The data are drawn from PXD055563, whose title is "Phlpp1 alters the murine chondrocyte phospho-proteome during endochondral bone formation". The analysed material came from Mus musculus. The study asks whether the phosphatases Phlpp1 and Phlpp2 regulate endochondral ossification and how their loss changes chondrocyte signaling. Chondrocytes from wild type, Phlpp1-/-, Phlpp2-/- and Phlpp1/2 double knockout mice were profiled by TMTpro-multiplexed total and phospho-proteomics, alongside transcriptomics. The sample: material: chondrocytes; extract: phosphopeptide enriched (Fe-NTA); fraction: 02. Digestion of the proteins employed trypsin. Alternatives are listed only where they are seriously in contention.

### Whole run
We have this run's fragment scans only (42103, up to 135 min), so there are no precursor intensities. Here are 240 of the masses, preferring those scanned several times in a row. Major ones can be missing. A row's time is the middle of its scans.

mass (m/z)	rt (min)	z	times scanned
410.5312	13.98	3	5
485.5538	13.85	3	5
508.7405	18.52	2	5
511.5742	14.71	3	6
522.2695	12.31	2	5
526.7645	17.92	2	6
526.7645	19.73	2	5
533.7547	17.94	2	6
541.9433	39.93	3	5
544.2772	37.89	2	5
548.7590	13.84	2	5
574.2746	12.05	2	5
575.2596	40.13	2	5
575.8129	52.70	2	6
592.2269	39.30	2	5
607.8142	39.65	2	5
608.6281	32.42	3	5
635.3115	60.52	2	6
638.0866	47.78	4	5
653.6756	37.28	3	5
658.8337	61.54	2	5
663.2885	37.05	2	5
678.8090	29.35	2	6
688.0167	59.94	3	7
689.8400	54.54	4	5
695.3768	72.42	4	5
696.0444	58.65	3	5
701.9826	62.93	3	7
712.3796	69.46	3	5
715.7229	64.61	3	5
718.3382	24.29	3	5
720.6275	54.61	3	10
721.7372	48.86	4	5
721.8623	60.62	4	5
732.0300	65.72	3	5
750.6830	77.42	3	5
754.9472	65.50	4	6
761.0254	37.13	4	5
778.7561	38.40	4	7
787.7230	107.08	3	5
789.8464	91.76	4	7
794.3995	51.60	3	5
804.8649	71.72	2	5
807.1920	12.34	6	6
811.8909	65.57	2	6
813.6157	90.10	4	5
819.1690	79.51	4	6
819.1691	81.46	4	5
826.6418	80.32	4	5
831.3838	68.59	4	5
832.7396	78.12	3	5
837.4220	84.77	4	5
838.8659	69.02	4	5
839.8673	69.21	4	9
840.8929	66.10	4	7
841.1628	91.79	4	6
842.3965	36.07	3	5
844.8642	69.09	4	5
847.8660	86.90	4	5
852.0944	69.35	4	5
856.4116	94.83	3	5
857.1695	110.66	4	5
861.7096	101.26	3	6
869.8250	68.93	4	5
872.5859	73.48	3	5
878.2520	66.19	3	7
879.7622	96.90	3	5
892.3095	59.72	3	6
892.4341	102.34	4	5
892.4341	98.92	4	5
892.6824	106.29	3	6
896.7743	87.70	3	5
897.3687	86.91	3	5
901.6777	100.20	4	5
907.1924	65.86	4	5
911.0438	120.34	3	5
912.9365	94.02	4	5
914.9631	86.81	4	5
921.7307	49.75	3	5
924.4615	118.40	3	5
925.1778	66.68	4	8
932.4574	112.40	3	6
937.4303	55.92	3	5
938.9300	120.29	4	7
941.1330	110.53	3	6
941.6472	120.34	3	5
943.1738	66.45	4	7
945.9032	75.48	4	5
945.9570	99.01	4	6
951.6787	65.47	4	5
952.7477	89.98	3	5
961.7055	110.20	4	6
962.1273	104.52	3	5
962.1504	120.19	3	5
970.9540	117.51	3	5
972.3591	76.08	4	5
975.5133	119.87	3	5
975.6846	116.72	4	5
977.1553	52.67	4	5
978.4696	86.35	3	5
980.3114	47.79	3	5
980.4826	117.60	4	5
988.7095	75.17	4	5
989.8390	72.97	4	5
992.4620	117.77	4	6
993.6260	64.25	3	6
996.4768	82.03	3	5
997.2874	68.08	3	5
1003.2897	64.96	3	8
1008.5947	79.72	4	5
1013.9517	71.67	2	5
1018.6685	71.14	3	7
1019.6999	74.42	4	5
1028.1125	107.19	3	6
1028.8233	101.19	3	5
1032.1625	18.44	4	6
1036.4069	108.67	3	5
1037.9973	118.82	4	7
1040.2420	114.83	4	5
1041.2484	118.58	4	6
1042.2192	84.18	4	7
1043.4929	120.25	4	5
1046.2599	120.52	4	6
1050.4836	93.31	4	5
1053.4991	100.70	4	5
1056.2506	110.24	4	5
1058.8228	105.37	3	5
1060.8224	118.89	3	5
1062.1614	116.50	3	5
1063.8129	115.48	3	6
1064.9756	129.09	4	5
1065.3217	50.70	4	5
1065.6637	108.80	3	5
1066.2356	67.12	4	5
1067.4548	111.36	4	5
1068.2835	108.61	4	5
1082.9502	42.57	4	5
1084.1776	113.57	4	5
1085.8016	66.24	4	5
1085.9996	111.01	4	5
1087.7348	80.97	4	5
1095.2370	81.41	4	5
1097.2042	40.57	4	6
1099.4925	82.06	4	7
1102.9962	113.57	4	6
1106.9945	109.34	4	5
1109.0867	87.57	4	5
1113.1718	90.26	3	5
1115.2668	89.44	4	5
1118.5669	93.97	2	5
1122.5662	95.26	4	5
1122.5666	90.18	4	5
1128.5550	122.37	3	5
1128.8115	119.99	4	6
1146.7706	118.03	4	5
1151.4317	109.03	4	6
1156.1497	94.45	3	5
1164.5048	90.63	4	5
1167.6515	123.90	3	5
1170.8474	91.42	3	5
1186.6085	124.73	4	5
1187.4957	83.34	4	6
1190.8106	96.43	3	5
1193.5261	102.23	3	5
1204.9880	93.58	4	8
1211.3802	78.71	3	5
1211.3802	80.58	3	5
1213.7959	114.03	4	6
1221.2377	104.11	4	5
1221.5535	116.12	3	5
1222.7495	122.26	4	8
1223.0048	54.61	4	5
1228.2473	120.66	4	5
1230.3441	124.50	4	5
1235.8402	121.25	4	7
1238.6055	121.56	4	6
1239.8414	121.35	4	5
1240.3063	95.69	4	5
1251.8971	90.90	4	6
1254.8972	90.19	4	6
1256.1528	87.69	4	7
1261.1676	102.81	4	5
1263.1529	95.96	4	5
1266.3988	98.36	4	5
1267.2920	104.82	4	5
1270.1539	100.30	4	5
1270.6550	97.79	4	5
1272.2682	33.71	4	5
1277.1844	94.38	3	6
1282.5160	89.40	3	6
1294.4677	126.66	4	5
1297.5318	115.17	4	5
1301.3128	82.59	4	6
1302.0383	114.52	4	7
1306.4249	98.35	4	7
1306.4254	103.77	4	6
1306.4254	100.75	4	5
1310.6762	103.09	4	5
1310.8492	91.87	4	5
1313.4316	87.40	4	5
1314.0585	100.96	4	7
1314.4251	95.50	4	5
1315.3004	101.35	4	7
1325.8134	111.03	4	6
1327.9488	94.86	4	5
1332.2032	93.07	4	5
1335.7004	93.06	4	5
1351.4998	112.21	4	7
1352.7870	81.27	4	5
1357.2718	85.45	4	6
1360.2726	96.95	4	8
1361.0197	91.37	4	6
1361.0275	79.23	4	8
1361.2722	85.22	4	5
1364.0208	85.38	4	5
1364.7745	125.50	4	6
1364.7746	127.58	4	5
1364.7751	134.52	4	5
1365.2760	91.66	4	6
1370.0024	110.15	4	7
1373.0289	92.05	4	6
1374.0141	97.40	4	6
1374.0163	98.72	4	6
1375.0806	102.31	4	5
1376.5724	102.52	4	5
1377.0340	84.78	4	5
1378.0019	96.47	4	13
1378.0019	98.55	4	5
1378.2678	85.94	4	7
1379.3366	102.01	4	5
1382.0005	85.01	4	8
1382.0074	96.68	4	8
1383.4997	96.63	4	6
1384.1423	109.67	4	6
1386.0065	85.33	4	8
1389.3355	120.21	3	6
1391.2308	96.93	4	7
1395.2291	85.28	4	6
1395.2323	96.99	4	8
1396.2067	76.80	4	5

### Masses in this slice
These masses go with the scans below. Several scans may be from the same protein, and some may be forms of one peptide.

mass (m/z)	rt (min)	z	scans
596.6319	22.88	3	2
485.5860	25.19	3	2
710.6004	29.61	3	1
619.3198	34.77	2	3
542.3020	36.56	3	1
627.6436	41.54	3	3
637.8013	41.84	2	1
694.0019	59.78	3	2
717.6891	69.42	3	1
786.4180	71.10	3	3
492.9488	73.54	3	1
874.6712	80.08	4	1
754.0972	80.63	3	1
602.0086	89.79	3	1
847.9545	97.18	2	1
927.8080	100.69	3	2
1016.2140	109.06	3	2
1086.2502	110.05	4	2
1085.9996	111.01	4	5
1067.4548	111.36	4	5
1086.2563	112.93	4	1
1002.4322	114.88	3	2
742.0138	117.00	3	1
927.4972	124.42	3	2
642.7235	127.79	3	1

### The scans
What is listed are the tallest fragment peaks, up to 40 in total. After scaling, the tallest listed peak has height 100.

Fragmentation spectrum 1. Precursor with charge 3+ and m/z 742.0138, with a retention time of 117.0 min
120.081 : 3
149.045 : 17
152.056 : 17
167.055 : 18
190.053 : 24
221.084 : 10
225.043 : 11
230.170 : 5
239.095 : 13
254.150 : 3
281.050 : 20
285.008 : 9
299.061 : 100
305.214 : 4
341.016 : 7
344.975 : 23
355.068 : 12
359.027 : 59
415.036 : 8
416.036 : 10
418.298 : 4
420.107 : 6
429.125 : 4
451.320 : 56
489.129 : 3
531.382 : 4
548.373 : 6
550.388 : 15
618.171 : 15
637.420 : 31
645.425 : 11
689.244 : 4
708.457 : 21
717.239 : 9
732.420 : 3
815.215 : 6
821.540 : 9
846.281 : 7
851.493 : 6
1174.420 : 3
Interpretation: [Acetyl]-M[Oxidation]DDS[Phospho]EVESTASILASVK[TMTpro]
ID confidence: 98%
Fragment ions: 451.320 y1 | 550.388 y2 | 637.420 y3 | 708.457 y4 | 821.540 y5 | 190.053 b1 | 420.107 b3 | 815.215 b6 | 489.129 b4-98 | 618.171 b5-98 | 717.239 b6-98 | 846.281 b7-98 | 305.214 cleaved tag

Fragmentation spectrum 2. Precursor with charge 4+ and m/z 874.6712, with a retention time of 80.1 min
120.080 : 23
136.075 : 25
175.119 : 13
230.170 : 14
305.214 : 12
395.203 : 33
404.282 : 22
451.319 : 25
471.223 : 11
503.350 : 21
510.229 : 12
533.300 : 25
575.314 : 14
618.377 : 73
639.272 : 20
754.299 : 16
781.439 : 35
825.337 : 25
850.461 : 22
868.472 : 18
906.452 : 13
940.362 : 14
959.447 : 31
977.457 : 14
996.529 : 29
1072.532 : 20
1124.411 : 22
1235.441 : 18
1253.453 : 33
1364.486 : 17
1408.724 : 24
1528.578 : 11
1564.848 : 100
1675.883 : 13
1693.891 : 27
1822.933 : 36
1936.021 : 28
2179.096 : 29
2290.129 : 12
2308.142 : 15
Interpretation: [TMTpro]-NNSS[Phospho]SSNIENELEEPK[TMTpro]ETTEGTELR
ID confidence: 30%
Close rivals: [TMTpro]-NNS[Phospho]SSSNIENELEEPK[TMTpro]ETTEGTELR, 30%; [TMTpro]-NNSSSS[Phospho]NIENELEEPK[TMTpro]ETTEGTELR, 20%; [TMTpro]-NNSSS[Phospho]SNIENELEEPK[TMTpro]ETTEGTELR, 20%
Same sequence; the site is what is uncertain.
Fragment ions, taking the likeliest candidate: 175.119 y1 | 575.314 y5 | 906.452 y8 | 1564.848 y11 | 1693.891 y12 | 1822.933 y13 | 1936.021 y14 | 2179.096 y16 | 2308.142 y17 | 959.447 y22^3 | 533.300 b2 | 1675.883 y12-18 | 2290.129 y17-18 | 977.457 b7-98 | 471.223 internal NIEN | 305.214 cleaved tag

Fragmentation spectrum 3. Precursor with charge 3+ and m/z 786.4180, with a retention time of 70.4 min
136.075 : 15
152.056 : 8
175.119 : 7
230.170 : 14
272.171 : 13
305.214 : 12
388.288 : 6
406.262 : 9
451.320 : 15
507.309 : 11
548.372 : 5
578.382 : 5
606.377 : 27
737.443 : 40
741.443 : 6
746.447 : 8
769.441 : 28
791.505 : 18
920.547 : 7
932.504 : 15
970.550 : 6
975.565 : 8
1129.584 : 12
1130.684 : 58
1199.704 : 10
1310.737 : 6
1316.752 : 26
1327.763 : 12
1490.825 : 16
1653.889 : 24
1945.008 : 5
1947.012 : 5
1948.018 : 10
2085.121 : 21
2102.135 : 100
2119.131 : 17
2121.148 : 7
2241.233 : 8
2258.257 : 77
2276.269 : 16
Interpretation: [TMTpro]-TTVYYQS[Phospho]PLESK[TMTpro]PR
ID confidence: 99%
Fragment ions: 175.119 y1 | 272.171 y2 | 791.505 y4 | 920.547 y5 | 1130.684 y7 | 406.262 b1 | 507.309 b2 | 606.377 b3 | 769.441 b4 | 932.504 b5 | 1199.704 y8-98 | 1327.763 y9-98 | 1490.825 y10-98 | 1653.889 y11-98 | 1129.584 b7-98 | 578.382 a3 | 741.443 a4 | 136.075 imm(Y) | 305.214 cleaved tag

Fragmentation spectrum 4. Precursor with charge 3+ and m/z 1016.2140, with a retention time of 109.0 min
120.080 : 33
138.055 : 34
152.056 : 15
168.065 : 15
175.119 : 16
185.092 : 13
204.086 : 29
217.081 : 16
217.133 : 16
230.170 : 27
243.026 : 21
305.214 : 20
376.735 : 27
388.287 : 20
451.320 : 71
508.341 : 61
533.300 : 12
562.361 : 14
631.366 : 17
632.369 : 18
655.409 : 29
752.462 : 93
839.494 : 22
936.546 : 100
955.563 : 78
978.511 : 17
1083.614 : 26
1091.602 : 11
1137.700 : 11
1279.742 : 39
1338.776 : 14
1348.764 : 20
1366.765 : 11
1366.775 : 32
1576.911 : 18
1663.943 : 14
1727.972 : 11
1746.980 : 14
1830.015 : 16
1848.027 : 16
Interpretation: [TMTpro]-TRPGAVS[Phospho]PLNSPLSTTFPSPFGK[TMTpro]
ID confidence: 90%
Close rivals: [TMTpro]-TRPGAVSPLNS[Phospho]PLSTTFPSPFGK[TMTpro], 10%
Same sequence; the site is what is uncertain.
Fragment ions, taking the likeliest candidate: 451.320 y1 | 508.341 y2 | 655.409 y3 | 752.462 y4 | 376.735 y4^2 | 839.494 y5 | 936.546 y6 | 1083.614 y7 | 562.361 b2 | 533.300 y7-18^2 | 955.563 b7-98 | 1279.742 b10-98 | 1366.775 b11-98 | 1576.911 b13-98 | 1663.943 b14-98 | 185.092 internal SP | 120.080 imm(F) | 305.214 cleaved tag

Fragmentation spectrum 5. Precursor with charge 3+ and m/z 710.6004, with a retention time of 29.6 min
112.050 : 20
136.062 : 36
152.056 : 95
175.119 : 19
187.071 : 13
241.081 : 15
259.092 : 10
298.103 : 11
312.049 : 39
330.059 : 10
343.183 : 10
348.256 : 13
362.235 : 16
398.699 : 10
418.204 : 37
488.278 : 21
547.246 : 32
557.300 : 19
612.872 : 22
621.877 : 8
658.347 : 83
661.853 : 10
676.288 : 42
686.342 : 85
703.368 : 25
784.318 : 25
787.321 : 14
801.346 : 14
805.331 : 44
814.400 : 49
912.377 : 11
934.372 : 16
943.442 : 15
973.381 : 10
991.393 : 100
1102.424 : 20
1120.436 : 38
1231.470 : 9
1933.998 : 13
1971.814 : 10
Interpretation: [TMTpro]-GS[Phospho]GS[Phospho]EQEGEEEEGGER
ID confidence: 99%
Fragment ions: 175.119 y1 | 418.204 y4 | 547.246 y5 | 676.288 y6 | 805.331 y7 | 934.372 y8 | 991.393 y9 | 1120.436 y10 | 362.235 b1 | 787.321 y7-18 | 973.381 y9-18 | 1102.424 y10-18 | 1231.470 y11-17 | 488.278 b3-98 | 784.318 b5-98 | 912.377 b6-98 | 187.071 internal EG | 241.081 internal EE-18 | 259.092 internal EE

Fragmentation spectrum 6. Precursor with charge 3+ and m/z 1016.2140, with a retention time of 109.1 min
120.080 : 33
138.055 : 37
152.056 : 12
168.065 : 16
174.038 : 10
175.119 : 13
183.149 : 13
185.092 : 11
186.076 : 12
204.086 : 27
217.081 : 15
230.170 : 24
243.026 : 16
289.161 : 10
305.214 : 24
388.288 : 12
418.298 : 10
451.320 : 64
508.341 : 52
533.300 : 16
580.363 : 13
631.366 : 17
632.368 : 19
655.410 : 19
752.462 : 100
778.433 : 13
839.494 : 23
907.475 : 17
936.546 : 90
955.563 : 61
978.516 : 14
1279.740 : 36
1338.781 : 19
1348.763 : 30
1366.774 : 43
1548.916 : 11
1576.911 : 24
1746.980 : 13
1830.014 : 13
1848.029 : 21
Same precursor as scan 4 and at about the same time. The peaks in common include scan 4's y1, y2, y3, y4, y5 and y6.
Interpretation: [TMTpro]-TRPGAVS[Phospho]PLNSPLSTTFPSPFGK[TMTpro]
ID confidence: 80%
Close rivals: [TMTpro]-TRPGAVSPLNS[Phospho]PLSTTFPSPFGK[TMTpro], 5%
Same sequence; the site is what is uncertain.
Fragment ions, taking the likeliest candidate: 451.320 y1 | 508.341 y2 | 655.410 y3 | 752.462 y4 | 839.494 y5 | 936.546 y6 | 533.300 y7-18^2 | 955.563 b7-98 | 1279.740 b10-98 | 1366.774 b11-98 | 1576.911 b13-98 | 185.092 internal SP | 120.080 imm(F) | 305.214 cleaved tag

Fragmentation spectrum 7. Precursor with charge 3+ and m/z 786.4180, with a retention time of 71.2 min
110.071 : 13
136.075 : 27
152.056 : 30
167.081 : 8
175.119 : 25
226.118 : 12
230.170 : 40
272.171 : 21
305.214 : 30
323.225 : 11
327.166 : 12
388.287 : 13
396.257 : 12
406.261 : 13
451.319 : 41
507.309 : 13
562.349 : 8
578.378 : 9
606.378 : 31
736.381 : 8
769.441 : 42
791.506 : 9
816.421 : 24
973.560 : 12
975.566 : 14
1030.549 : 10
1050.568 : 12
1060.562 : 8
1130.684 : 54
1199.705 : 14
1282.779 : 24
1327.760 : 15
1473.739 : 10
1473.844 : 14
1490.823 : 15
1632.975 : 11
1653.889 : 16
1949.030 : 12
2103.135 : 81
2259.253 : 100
The same precursor as scan 3. The peaks in common include scan 3's b1, b2, b3, b4, y1, y2, y4 and y7.
Interpretation: [TMTpro]-TTVYYQS[Phospho]PLESK[TMTpro]PR
ID confidence: 99%
Fragment ions: 175.119 y1 | 272.171 y2 | 791.506 y4 | 396.257 y4^2 | 1130.684 y7 | 406.261 b1 | 507.309 b2 | 606.378 b3 | 769.441 b4 | 1060.562 b6 | 1199.705 y8-98 | 1327.760 y9-98 | 1490.823 y10-98 | 1653.889 y11-98 | 578.378 a3 | 136.075 imm(Y) | 305.214 cleaved tag

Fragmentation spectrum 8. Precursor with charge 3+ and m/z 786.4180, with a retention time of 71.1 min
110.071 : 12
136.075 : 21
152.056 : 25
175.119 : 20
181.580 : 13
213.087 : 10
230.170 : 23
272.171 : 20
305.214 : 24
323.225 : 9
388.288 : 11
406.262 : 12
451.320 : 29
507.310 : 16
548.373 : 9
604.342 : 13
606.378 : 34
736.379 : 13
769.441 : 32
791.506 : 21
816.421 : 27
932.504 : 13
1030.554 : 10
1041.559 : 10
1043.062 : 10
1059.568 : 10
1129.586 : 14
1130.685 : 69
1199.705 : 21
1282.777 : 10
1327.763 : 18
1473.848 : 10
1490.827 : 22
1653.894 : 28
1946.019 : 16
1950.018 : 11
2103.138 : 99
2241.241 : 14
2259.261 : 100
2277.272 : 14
The same precursor as scan 3. Shared peaks include scan 3's b2, b3, b4, b5, y1, y2, y4 and y7.
Interpretation: [TMTpro]-TTVYYQS[Phospho]PLESK[TMTpro]PR
ID confidence: 99%
Fragment ions: 175.119 y1 | 272.171 y2 | 791.506 y4 | 1130.685 y7 | 406.262 b1 | 507.310 b2 | 606.378 b3 | 769.441 b4 | 932.504 b5 | 1199.705 y8-98 | 1327.763 y9-98 | 1490.827 y10-98 | 1653.894 y11-98 | 1129.586 b7-98 | 136.075 imm(Y) | 305.214 cleaved tag

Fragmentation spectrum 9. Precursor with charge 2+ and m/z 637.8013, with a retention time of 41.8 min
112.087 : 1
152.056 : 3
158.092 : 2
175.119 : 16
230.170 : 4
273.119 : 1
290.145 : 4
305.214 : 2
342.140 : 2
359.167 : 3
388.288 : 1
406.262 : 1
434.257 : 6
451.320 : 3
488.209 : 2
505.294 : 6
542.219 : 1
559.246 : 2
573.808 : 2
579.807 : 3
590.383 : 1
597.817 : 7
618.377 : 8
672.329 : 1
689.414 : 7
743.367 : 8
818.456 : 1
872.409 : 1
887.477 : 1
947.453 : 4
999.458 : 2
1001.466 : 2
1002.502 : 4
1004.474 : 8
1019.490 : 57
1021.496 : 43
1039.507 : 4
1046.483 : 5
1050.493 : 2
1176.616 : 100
Interpretation: [TMTpro]-EALAES[Phospho]DR
ID confidence: 99%
Fragment ions: 175.119 y1 | 290.145 y2 | 434.257 b1 | 505.294 b2 | 618.377 b3 | 689.414 b4 | 818.456 b5 | 158.092 y1-17 | 273.119 y2-17 | 359.167 y3-98 | 488.209 y4-98 | 559.246 y5-98 | 672.329 y6-98 | 743.367 y7-98 | 887.477 b6-98 | 1002.502 b7-98 | 406.262 a1 | 590.383 a3 | 112.087 imm(R-17) | 305.214 cleaved tag

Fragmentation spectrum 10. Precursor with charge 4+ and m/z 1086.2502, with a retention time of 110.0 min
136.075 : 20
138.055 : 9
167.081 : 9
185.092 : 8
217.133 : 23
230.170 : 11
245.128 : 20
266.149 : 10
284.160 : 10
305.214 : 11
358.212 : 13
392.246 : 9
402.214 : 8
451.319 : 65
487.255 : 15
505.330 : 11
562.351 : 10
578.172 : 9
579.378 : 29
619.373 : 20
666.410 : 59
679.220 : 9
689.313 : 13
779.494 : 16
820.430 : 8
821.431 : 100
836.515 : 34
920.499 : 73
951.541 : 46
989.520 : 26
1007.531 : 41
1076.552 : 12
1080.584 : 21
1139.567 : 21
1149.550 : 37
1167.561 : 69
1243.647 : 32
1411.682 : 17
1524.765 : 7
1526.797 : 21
Interpretation: [TMTpro]-SLNSDVSC[Carbamidomethyl]PFLESDLAY[Phospho]SDDDTPSVYEN[Deamidated]GLSQK[TMTpro]
ID confidence: 90%
Fragment ions: 451.319 y1 | 579.378 y2 | 666.410 y3 | 779.494 y4 | 836.515 y5 | 951.541 y6 | 1080.584 y7 | 1243.647 y8 | 1526.797 y11 | 392.246 b1 | 505.330 b2 | 619.373 b3 | 821.431 b5 | 920.499 b6 | 1007.531 b7 | 1167.561 b8 | 1411.682 b10 | 1524.765 b11 | 562.351 y2-17 | 989.520 b7-18 | 1149.550 b8-18 | 1139.567 a8 | 167.081 internal PS-18 | 185.092 internal PS | 217.133 internal PF-28 | 245.128 internal PF | 266.149 internal PSV-18 | 284.160 internal PSV | 358.212 internal PFL | 487.255 internal PFLE | 689.313 internal PFLESD | 136.075 imm(Y) | 305.214 cleaved tag

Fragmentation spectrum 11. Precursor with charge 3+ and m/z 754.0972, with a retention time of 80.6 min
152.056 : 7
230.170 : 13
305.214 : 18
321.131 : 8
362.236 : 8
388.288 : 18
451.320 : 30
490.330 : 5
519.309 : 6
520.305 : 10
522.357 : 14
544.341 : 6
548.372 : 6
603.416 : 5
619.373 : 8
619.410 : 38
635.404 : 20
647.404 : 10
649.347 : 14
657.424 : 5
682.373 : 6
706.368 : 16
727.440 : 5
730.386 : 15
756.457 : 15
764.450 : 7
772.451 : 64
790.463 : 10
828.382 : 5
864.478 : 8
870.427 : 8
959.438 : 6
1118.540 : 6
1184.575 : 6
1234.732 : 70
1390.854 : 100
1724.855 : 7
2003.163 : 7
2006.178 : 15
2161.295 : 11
Interpretation: [TMTpro]-GLS[Phospho]LDPPK[TMTpro]EPSK[TMTpro]
ID confidence: 98%
Fragment ions: 451.320 y1 | 635.404 y3 | 764.450 y4 | 647.404 y6^2 | 1390.854 y7 | 362.236 b1 | 870.427 b5 | 544.341 b3-98 | 657.424 b4-98 | 772.451 b5-98 | 756.457 internal PPK[TMTpro]E | 305.214 cleaved tag

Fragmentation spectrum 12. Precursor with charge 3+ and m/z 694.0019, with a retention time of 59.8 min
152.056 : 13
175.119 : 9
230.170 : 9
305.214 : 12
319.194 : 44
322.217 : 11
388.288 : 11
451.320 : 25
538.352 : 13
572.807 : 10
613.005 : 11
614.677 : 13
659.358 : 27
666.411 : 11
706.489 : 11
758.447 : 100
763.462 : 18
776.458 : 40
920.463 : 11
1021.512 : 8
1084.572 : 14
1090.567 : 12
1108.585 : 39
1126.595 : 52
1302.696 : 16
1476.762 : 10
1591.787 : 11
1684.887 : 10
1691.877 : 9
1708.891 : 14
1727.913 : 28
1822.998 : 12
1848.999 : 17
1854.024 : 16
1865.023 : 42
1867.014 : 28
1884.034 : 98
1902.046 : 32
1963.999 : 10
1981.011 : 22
Interpretation: [TMTpro]-RIS[Phospho]DPLTSS[Phospho]PGRSSR
ID confidence: 60%
Close rivals: [TMTpro]-RIS[Phospho]DPLTS[Phospho]SPGRSSR, 15%; [TMTpro]-RIS[Phospho]DPLT[Phospho]SSPGRSSR, 5%; something unlisted, 20%
Same sequence; the site is what is uncertain.
Fragment ions, taking the likeliest candidate: 175.119 y1 | 659.358 y6 | 1126.595 y11-98 | 322.217 b3-98^2 | 758.447 b4-98 | 305.214 cleaved tag

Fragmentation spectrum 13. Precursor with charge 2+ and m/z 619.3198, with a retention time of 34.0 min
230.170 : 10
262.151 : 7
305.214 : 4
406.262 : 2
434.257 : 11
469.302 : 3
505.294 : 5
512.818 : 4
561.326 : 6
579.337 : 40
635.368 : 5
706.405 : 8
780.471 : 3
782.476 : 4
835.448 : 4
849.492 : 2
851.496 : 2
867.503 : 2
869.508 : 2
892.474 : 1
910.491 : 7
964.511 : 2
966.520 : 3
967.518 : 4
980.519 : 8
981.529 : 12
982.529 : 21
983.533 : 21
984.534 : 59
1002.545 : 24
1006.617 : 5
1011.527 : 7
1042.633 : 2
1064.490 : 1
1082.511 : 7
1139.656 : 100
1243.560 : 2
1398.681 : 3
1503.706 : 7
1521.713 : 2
Interpretation: not identified

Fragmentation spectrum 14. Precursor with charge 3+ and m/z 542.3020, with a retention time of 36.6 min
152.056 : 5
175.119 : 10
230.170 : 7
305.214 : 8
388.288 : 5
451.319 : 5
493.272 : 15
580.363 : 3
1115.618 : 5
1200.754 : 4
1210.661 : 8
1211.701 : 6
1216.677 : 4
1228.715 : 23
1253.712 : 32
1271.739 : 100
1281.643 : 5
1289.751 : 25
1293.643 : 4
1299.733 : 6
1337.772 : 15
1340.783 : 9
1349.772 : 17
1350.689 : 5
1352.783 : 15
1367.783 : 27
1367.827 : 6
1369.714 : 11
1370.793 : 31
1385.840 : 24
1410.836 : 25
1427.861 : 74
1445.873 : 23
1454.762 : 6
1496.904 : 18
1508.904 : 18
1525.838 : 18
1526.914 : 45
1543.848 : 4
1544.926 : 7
Interpretation: [TMTpro]-T[Phospho]TSASSVK[TMTpro]R
ID confidence: 20%
Close rivals: [TMTpro]-TT[Phospho]SASSVK[TMTpro]R, 15%; [TMTpro]-TTS[Phospho]ASSVK[TMTpro]R, 10%; [TMTpro]-TTSAS[Phospho]SVK[TMTpro]R, 10%; something unlisted, 45%
Same sequence; the site is what is uncertain.
Fragment ions, taking the likeliest candidate: 175.119 y1 | 1352.783 b8-98 | 305.214 cleaved tag

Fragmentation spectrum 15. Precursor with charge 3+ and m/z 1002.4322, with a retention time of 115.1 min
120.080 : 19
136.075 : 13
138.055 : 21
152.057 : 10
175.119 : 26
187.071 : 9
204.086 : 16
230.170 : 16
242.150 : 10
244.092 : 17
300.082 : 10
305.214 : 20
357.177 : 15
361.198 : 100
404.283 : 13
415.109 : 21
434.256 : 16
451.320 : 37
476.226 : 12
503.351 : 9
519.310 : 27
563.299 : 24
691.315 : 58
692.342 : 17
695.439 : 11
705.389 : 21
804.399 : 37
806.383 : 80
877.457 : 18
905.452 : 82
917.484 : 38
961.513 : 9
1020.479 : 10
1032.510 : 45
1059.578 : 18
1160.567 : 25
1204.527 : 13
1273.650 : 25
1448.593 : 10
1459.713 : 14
Interpretation: [TMTpro]-EEENVDS[Phospho]DDEGELQDLLSQDWR
ID confidence: 99%
Fragment ions: 175.119 y1 | 361.198 y2 | 476.226 y3 | 691.315 y5 | 804.399 y6 | 917.484 y7 | 1032.510 y8 | 1160.567 y9 | 1273.650 y10 | 1459.713 y12 | 434.256 b1 | 563.299 b2 | 692.342 b3 | 806.383 b4 | 905.452 b5 | 1020.479 b6 | 1204.527 b8-98 | 1448.593 b10-98 | 877.457 a5 | 187.071 internal EG | 242.150 internal LQ | 244.092 internal EN | 357.177 internal LQD | 305.214 cleaved tag

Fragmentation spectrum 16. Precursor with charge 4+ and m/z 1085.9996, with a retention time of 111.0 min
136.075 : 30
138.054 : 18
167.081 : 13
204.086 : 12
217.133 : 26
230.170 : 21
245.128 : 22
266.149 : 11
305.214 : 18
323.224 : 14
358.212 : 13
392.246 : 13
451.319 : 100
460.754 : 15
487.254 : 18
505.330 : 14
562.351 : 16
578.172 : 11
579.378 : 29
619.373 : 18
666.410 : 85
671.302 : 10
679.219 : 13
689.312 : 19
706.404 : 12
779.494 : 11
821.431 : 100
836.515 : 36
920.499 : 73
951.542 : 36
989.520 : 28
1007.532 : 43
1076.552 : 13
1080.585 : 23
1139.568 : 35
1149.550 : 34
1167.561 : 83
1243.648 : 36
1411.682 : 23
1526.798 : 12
Interpretation: [TMTpro]-SLNSDVSC[Carbamidomethyl]PFLESDLAYSDDDT[Phospho]PSVYENGLSQK[TMTpro]
ID confidence: 35%
Close rivals: [TMTpro]-SLNSDVSC[Carbamidomethyl]PFLES[Phospho]DLAYSDDDTPSVYENGLSQK[TMTpro], 15%; [TMTpro]-SLNSDVSC[Carbamidomethyl]PFLESDLAYS[Phospho]DDDTPSVYENGLSQK[TMTpro], 15%; [TMTpro]-SLNSDVSC[Carbamidomethyl]PFLESDLAYSDDDTPS[Phospho]VYENGLSQK[TMTpro], 15%; something unlisted, 20%
Same sequence; the site is what is uncertain.
Fragment ions, taking the likeliest candidate: 451.319 y1 | 579.378 y2 | 666.410 y3 | 779.494 y4 | 836.515 y5 | 392.246 b1 | 505.330 b2 | 619.373 b3 | 706.404 b4 | 821.431 b5 | 920.499 b6 | 1007.532 b7 | 1167.561 b8 | 1411.682 b10 | 562.351 y2-17 | 989.520 b7-18 | 1149.550 b8-18 | 1139.568 a8 | 217.133 internal PF-28 | 245.128 internal PF | 358.212 internal PFL | 487.254 internal PFLE | 689.312 internal PFLESD | 136.075 imm(Y) | 305.214 cleaved tag

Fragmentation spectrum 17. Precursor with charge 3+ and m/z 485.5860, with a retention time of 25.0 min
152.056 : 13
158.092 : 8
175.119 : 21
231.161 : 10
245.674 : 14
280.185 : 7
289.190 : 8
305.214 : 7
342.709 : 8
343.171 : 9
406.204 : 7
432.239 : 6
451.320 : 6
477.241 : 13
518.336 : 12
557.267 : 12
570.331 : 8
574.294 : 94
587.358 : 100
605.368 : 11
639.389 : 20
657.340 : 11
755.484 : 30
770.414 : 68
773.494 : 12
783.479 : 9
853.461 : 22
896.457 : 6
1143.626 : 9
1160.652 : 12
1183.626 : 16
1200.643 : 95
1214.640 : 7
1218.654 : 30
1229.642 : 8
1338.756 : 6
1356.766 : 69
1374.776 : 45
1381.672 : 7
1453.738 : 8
Interpretation: [TMTpro]-RGS[Phospho]PVPASSGR
ID confidence: 99%
Fragment ions: 175.119 y1 | 406.204 y4 | 477.241 y5 | 574.294 y6 | 770.414 y8 | 231.161 b1^2 | 518.336 b2 | 343.171 b3^2 | 158.092 y1-17 | 557.267 y6-17 | 896.457 y10-98 | 587.358 b3-98 | 342.709 b4-98^2 | 783.479 b5-98 | 657.340 a3 | 305.214 cleaved tag

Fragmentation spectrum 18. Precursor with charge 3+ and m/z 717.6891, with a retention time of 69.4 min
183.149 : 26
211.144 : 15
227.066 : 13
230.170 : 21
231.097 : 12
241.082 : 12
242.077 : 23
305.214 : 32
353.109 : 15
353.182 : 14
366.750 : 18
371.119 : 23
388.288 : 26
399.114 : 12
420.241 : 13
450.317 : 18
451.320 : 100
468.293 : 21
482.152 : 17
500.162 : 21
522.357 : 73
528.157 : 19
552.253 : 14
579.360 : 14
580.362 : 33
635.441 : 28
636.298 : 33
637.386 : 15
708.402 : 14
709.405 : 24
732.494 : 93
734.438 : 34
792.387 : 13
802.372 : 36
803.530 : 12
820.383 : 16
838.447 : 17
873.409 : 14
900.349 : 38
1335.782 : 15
Interpretation: [TMTpro]-DM[Oxidation]S[Phospho]PSAETEAPLAK[TMTpro]
ID confidence: 95%
Fragment ions: 451.320 y1 | 522.357 y2 | 635.441 y3 | 732.494 y4 | 366.750 y4^2 | 803.530 y5 | 420.241 b1 | 636.298 b3-98 | 820.383 b5-98 | 900.349 b5-18 | 183.149 internal PL-28 | 211.144 internal PL | 231.097 internal ET | 305.214 cleaved tag

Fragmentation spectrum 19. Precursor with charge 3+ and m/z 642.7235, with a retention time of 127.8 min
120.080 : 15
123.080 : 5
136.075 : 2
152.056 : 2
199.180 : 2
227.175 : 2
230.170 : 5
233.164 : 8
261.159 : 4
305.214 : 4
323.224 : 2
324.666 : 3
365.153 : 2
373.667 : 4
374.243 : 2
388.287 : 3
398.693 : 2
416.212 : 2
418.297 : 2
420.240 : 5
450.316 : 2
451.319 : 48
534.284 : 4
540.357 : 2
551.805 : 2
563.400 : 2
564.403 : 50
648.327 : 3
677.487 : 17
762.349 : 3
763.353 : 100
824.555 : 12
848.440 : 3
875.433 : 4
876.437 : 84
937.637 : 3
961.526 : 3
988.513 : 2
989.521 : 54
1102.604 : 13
Interpretation: [TMTpro]-DNNDLLLFILK[TMTpro]
ID confidence: 99%
Fragment ions: 451.319 y1 | 564.403 y2 | 677.487 y3 | 824.555 y4 | 937.637 y5 | 420.240 b1 | 534.284 b2 | 648.327 b3 | 763.353 b4 | 876.437 b5 | 989.521 b6 | 1102.604 b7 | 848.440 a5 | 961.526 a6 | 199.180 internal LL-28 | 227.175 internal LL | 233.164 internal LF-28 | 261.159 internal LF | 374.243 internal LLF | 120.080 imm(F) | 305.214 cleaved tag

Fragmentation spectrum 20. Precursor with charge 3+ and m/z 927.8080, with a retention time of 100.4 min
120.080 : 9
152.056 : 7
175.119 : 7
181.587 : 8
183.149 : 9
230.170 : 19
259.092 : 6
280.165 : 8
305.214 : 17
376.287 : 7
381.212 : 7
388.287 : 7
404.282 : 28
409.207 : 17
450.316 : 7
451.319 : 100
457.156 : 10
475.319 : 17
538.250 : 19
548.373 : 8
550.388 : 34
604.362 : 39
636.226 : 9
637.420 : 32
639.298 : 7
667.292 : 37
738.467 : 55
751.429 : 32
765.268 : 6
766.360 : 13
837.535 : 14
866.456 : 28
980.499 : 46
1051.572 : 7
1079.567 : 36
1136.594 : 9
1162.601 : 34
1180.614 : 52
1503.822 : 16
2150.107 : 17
Interpretation: [TMTpro]-VAEFN[Deamidated]NVT[Phospho]PLSEEEVTSVK[TMTpro]
ID confidence: 90%
Fragment ions: 451.319 y1 | 550.388 y2 | 637.420 y3 | 738.467 y4 | 837.535 y5 | 404.282 b1 | 475.319 b2 | 604.362 b3 | 751.429 b4 | 866.456 b5 | 980.499 b6 | 1079.567 b7 | 1503.822 y11-18 | 1162.601 b8-98 | 376.287 a1 | 1051.572 a7 | 259.092 internal EE | 120.080 imm(F) | 305.214 cleaved tag

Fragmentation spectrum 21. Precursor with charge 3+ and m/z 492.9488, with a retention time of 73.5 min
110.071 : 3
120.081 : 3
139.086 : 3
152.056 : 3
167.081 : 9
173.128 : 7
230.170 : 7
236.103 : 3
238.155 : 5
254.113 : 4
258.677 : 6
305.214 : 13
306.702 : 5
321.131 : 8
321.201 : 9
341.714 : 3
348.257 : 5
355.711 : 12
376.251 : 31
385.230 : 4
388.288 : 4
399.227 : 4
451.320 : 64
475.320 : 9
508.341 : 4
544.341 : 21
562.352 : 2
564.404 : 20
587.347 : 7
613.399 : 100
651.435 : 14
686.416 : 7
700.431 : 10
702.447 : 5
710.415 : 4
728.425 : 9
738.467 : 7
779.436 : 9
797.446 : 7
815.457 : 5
Interpretation: [TMTpro]-AVS[Phospho]PSSLK[TMTpro]
ID confidence: 98%
Fragment ions: 451.320 y1 | 564.404 y2 | 651.435 y3 | 738.467 y4 | 376.251 b1 | 475.320 b2 | 544.341 b3-98 | 728.425 b5-98 | 815.457 b6-98 | 348.257 a1 | 305.214 cleaved tag

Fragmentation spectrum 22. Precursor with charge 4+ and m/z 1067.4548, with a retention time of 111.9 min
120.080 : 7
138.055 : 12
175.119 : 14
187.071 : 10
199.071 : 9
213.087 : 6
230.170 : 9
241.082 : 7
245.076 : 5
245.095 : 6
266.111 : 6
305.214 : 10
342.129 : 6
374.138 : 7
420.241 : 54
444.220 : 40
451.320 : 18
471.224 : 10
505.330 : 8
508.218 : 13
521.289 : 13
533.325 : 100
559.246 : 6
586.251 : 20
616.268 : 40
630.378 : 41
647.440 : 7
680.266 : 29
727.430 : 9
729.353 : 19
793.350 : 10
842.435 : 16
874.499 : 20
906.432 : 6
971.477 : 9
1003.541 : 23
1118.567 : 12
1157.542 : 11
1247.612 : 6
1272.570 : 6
Interpretation: [TMTpro]-DLPPFEDES[Phospho]EGLLGTEGPM[Oxidation]EEEEDGEELIGDGM[Oxidation]ER
ID confidence: 70%
Close rivals: [TMTpro]-DLPPFEDESEGLLGT[Phospho]EGPM[Oxidation]EEEEDGEELIGDGM[Oxidation]ER, 15%
Same sequence; the site is what is uncertain.
Fragment ions, taking the likeliest candidate: 175.119 y1 | 508.218 y4 | 680.266 y6 | 793.350 y7 | 906.432 y8 | 420.241 b1 | 533.325 b2 | 630.378 b3 | 727.430 b4 | 874.499 b5 | 1003.541 b6 | 1118.567 b7 | 1247.612 b8 | 444.220 y4-64 | 559.246 y5-64 | 616.268 y6-64 | 729.353 y7-64 | 842.435 y8-64 | 971.477 y9-64 | 1157.542 y11-64 | 1272.570 y12-64 | 505.330 a2 | 187.071 internal EG | 245.076 internal ED | 245.095 internal PM[Oxidation] | 374.138 internal PM[Oxidation]E | 471.224 internal PPFE | 586.251 internal PPFED | 120.080 imm(F) | 305.214 cleaved tag

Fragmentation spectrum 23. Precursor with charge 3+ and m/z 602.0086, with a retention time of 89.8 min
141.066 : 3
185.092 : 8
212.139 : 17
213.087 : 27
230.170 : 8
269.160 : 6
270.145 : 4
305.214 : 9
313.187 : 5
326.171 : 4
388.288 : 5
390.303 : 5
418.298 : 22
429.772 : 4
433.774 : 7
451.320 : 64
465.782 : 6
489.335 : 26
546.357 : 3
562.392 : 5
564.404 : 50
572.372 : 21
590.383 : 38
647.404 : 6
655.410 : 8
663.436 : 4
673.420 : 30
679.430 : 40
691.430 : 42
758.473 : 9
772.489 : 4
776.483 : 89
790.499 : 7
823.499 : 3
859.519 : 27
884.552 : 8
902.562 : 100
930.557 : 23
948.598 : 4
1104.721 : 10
Interpretation: [TMTpro]-LATTVS[Phospho]APDLK[TMTpro]
ID confidence: 99%
Fragment ions: 451.320 y1 | 564.404 y2 | 679.430 y3 | 776.483 y4 | 418.298 b1 | 489.335 b2 | 590.383 b3 | 691.430 b4 | 790.499 b5 | 758.473 y4-18 | 572.372 b3-18 | 673.420 b4-18 | 772.489 b5-18 | 859.519 b6-98 | 930.557 b7-98 | 390.303 a1 | 562.392 a3 | 663.436 a4 | 185.092 internal PD-28 | 213.087 internal PD | 326.171 internal PDL | 305.214 cleaved tag

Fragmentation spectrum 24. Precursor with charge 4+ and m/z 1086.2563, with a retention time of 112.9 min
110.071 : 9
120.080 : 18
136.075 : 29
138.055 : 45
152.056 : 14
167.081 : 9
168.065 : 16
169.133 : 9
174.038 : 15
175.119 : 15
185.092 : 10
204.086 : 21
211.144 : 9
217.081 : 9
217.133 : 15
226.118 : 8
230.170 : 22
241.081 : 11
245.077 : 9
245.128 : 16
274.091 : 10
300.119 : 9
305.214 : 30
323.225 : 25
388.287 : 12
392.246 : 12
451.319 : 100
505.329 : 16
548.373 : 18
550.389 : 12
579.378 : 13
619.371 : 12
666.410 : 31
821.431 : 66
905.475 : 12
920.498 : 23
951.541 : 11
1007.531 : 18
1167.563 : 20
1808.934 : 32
Interpretation: [TMTpro]-SLNSDVSC[Carbamidomethyl]PFLESDLAYSDDDT[Phospho]PSVYENGLSQK[TMTpro] at M+1
ID confidence: 25%
Close rivals: [TMTpro]-SLNSDVSC[Carbamidomethyl]PFLES[Phospho]DLAYSDDDTPSVYEN[Deamidated]GLSQK[TMTpro], 20%; [TMTpro]-SLNSDVSC[Carbamidomethyl]PFLESDLAYSDDDTPSVY[Phospho]ENGLSQK[TMTpro] at M+1, 10%; [TMTpro]-SLNSDVSC[Carbamidomethyl]PFLES[Phospho]DLAYSDDDTPSVYENGLSQK[TMTpro] at M+1, 10%; something unlisted, 35%
Fragment ions, taking the likeliest candidate: 451.319 y1 | 579.378 y2 | 666.410 y3 | 392.246 b1 | 505.329 b2 | 619.371 b3 | 821.431 b5 | 920.498 b6 | 1007.531 b7 | 1167.563 b8 | 167.081 internal PS-18 | 185.092 internal PS | 217.081 internal ES | 217.133 internal PF-28 | 245.128 internal PF | 120.080 imm(F) | 136.075 imm(Y) | 305.214 cleaved tag

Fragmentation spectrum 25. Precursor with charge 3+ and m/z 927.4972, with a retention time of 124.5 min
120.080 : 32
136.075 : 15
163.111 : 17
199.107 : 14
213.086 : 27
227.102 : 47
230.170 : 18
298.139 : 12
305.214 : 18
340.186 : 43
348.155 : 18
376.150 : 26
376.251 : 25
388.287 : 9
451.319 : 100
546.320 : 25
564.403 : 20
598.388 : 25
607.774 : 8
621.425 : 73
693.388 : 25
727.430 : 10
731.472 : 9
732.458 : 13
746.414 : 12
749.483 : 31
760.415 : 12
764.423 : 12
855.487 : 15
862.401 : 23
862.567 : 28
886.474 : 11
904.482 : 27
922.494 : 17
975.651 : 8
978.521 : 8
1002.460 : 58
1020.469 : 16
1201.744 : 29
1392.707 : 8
Interpretation: [TMTpro]-ASTFC[Trioxidation]GTPDYIAPEILQGLK[TMTpro]
ID confidence: 90%
Fragment ions: 451.319 y1 | 564.403 y2 | 621.425 y3 | 749.483 y4 | 862.567 y5 | 975.651 y6 | 1201.744 y8 | 376.251 b1 | 862.401 b5 | 1020.469 b7 | 731.472 y4-18 | 732.458 y4-17 | 546.320 b3-18 | 693.388 b4-18 | 1002.460 b7-18 | 199.107 internal TP | 213.086 internal PD | 227.102 internal PE | 298.139 internal APE | 340.186 internal PEI | 376.150 internal PDY | 120.080 imm(F) | 136.075 imm(Y) | 305.214 cleaved tag

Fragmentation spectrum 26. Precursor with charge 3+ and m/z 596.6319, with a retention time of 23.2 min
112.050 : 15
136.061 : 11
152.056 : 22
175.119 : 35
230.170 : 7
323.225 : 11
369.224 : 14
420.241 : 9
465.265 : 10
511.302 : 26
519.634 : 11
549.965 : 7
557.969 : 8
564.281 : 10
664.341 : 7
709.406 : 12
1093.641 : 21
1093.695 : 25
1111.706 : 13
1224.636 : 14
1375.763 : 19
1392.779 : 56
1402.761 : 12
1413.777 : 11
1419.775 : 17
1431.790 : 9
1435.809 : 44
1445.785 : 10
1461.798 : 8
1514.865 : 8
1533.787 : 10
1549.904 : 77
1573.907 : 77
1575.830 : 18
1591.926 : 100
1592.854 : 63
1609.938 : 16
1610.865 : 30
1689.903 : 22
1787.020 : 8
Interpretation: no confident match

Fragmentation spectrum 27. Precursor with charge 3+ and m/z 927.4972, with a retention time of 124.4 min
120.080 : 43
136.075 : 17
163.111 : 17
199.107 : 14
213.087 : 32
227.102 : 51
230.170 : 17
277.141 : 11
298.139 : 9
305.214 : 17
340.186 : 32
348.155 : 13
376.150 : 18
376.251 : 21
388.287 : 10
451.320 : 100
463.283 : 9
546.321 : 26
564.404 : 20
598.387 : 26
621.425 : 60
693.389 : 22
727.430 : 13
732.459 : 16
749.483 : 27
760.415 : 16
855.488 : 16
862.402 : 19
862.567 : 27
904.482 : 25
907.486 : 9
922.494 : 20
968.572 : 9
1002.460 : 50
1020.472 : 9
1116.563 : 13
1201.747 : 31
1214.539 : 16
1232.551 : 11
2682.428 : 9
Same precursor as scan 25 and at about the same time. Shared peaks include scan 25's b1, y1, y2, y3, y4, y5 and y8.
Interpretation: [TMTpro]-ASTFC[Trioxidation]GTPDYIAPEILQGLK[TMTpro]
ID confidence: 90%
Fragment ions: 451.320 y1 | 564.404 y2 | 621.425 y3 | 749.483 y4 | 862.567 y5 | 1201.747 y8 | 376.251 b1 | 463.283 b2 | 1232.551 b9 | 732.459 y4-17 | 546.321 b3-18 | 693.389 b4-18 | 1002.460 b7-18 | 1214.539 b9-18 | 199.107 internal TP | 213.087 internal PD | 227.102 internal PE | 298.139 internal APE | 340.186 internal PEI | 376.150 internal PDY | 120.080 imm(F) | 136.075 imm(Y) | 305.214 cleaved tag

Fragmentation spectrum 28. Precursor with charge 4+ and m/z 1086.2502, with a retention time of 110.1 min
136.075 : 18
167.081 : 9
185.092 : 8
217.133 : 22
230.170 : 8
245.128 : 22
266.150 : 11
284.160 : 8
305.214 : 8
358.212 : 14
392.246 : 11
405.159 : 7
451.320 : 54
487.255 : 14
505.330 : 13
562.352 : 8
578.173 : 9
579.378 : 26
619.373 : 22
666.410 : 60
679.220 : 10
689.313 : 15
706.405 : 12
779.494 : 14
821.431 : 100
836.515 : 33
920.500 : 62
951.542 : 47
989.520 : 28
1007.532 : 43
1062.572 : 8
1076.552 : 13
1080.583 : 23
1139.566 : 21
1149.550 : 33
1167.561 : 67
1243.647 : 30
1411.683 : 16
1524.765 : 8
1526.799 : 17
Same precursor as scan 10 and at about the same time. Shared peaks include that scan's y2, y3, y4, y5, y6, y7, y8 and y11.
Interpretation: [TMTpro]-SLNSDVSC[Carbamidomethyl]PFLESDLAY[Phospho]SDDDTPSVYEN[Deamidated]GLSQK[TMTpro]
ID confidence: 90%
Fragment ions: 451.320 y1 | 579.378 y2 | 666.410 y3 | 779.494 y4 | 836.515 y5 | 951.542 y6 | 1080.583 y7 | 1243.647 y8 | 1526.799 y11 | 392.246 b1 | 505.330 b2 | 619.373 b3 | 706.405 b4 | 821.431 b5 | 920.500 b6 | 1007.532 b7 | 1167.561 b8 | 1411.683 b10 | 1524.765 b11 | 562.352 y2-17 | 1062.572 y7-18 | 989.520 b7-18 | 1149.550 b8-18 | 1139.566 a8 | 167.081 internal PS-18 | 185.092 internal PS | 217.133 internal PF-28 | 245.128 internal PF | 266.150 internal PSV-18 | 284.160 internal PSV | 358.212 internal PFL | 405.159 internal C[Carbamidomethyl]PF | 487.255 internal PFLE | 689.313 internal PFLESD | 136.075 imm(Y) | 305.214 cleaved tag

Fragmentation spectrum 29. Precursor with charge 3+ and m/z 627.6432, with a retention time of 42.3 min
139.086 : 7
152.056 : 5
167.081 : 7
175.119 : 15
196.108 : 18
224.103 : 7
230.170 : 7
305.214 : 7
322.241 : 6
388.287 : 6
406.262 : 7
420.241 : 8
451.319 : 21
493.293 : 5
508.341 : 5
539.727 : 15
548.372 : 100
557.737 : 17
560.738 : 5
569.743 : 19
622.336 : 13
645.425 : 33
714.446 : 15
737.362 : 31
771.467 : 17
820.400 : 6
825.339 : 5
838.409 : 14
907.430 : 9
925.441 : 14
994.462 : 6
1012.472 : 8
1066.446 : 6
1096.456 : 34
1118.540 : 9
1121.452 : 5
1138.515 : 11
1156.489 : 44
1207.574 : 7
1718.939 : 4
Interpretation: [TMTpro]-TSEDTSSGS[Phospho]PPK[TMTpro]
ID confidence: 99%
Fragment ions: 451.319 y1 | 548.372 y2 | 645.425 y3 | 406.262 b1 | 493.293 b2 | 622.336 b3 | 737.362 b4 | 838.409 b5 | 925.441 b6 | 1012.472 b7 | 714.446 y4-98 | 771.467 y5-98 | 820.400 b5-18 | 907.430 b6-18 | 994.462 b7-18 | 1138.515 b9-98 | 305.214 cleaved tag

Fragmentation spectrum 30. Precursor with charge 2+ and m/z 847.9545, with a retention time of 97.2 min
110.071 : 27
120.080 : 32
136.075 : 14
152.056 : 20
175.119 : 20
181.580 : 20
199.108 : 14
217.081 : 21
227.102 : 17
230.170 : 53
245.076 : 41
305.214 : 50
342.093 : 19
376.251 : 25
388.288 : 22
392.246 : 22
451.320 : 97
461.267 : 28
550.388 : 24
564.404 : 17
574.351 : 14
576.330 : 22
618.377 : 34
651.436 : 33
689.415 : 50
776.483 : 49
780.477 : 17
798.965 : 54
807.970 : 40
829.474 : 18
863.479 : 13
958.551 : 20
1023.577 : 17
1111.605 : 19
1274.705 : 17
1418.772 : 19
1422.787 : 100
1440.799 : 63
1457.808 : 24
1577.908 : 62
Interpretation: [TMTpro]-SS[Phospho]LGWESLK[TMTpro]
ID confidence: 98%
Fragment ions: 451.320 y1 | 564.404 y2 | 651.436 y3 | 780.477 y4 | 1023.577 y6 | 392.246 b1 | 461.267 b2-98 | 574.351 b3-98 | 798.965 precursor-98^2 | 305.214 cleaved tag

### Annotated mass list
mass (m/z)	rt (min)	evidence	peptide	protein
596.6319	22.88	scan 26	unlabelled	-
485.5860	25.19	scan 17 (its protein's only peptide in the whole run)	[TMTpro]-RGS[Phospho]PVPASSGR	Rps6ka4 (rests on one peptide)
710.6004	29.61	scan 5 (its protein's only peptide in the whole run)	[TMTpro]-GS[Phospho]GS[Phospho]EQEGEEEEGGER	Ctr9 (rests on one peptide)
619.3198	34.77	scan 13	unlabelled	-
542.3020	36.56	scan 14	[TMTpro]-T[Phospho]TSASSVK[TMTpro]R (only a guess)	Map4, if the peptide is right
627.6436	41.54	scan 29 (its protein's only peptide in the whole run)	[TMTpro]-TSEDTSSGS[Phospho]PPK[TMTpro]	Api5 (rests on one peptide)
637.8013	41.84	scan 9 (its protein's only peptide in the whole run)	[TMTpro]-EALAES[Phospho]DR	Wnk4 (rests on one peptide)
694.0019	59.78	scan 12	[TMTpro]-RIS[Phospho]DPLTSS[Phospho]PGRSSR (site uncertain)	Mcm2
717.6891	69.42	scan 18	[TMTpro]-DM[Oxidation]S[Phospho]PSAETEAPLAK[TMTpro]	Map4
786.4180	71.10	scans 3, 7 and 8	[TMTpro]-TTVYYQS[Phospho]PLESK[TMTpro]PR	Atad2
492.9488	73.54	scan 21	[TMTpro]-AVS[Phospho]PSSLK[TMTpro]	a variant or close relative of Map4
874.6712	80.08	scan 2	[TMTpro]-NNSS[Phospho]SSNIENELEEPK[TMTpro]ETTEGTELR (site uncertain)	Atad2
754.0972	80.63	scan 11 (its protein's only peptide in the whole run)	[TMTpro]-GLS[Phospho]LDPPK[TMTpro]EPSK[TMTpro]	Mvb12a (rests on one peptide)
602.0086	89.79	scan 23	[TMTpro]-LATTVS[Phospho]APDLK[TMTpro]	Map4
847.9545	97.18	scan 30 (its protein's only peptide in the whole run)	[TMTpro]-SS[Phospho]LGWESLK[TMTpro]	Pnkp (rests on one peptide)
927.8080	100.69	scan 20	[TMTpro]-VAEFN[Deamidated]NVT[Phospho]PLSEEEVTSVK[TMTpro]	Map4
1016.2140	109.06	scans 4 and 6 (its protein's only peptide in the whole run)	[TMTpro]-TRPGAVS[Phospho]PLNSPLSTTFPSPFGK[TMTpro] (site uncertain)	Trio (rests on one peptide)
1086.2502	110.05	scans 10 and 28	[TMTpro]-SLNSDVSC[Carbamidomethyl]PFLESDLAY[Phospho]SDDDTPSVYEN[Deamidated]GLSQK[TMTpro]	Atad2
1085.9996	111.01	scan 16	[TMTpro]-SLNSDVSC[Carbamidomethyl]PFLESDLAYSDDDT[Phospho]PSVYENGLSQK[TMTpro] (site uncertain)	Atad2
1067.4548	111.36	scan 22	[TMTpro]-DLPPFEDES[Phospho]EGLLGTEGPM[Oxidation]EEEEDGEELIGDGM[Oxidation]ER (site uncertain)	Mcm2
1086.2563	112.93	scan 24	[TMTpro]-SLNSDVSC[Carbamidomethyl]PFLESDLAYSDDDT[Phospho]PSVYENGLSQK[TMTpro] at M+1 (only a guess)	Atad2, if the peptide is right
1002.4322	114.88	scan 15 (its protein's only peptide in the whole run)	[TMTpro]-EEENVDS[Phospho]DDEGELQDLLSQDWR	Znf830 (rests on one peptide)
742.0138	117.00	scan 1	[Acetyl]-M[Oxidation]DDS[Phospho]EVESTASILASVK[TMTpro]	Ctnnd1
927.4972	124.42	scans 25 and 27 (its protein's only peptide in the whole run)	[TMTpro]-ASTFC[Trioxidation]GTPDYIAPEILQGLK[TMTpro]	Prkcd (rests on one peptide)
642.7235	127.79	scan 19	[TMTpro]-DNNDLLLFILK[TMTpro]	Mcm2

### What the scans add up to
- Scans 2, 3, 7, 8, 10, 16 and 28: 3 peptides of ATPase family AAA domain-containing protein 2 (Atad2, G3X963). These scans cover residues 280-293, 713-745 and 1213-1237 of its 1364 residues. Scan 24 may belong here too.
- Scans 12, 19 and 22: 3 peptides of DNA replication licensing factor MCM2 (Mcm2, P97310). These scans cover residues 19-33, 45-79 and 827-837 of its 904 residues.
- Scans 18, 20, 21 and 23: 4 peptides of Microtubule-associated protein 4 (Map4, P27546) or of its close relatives. Scan 14 may belong here too.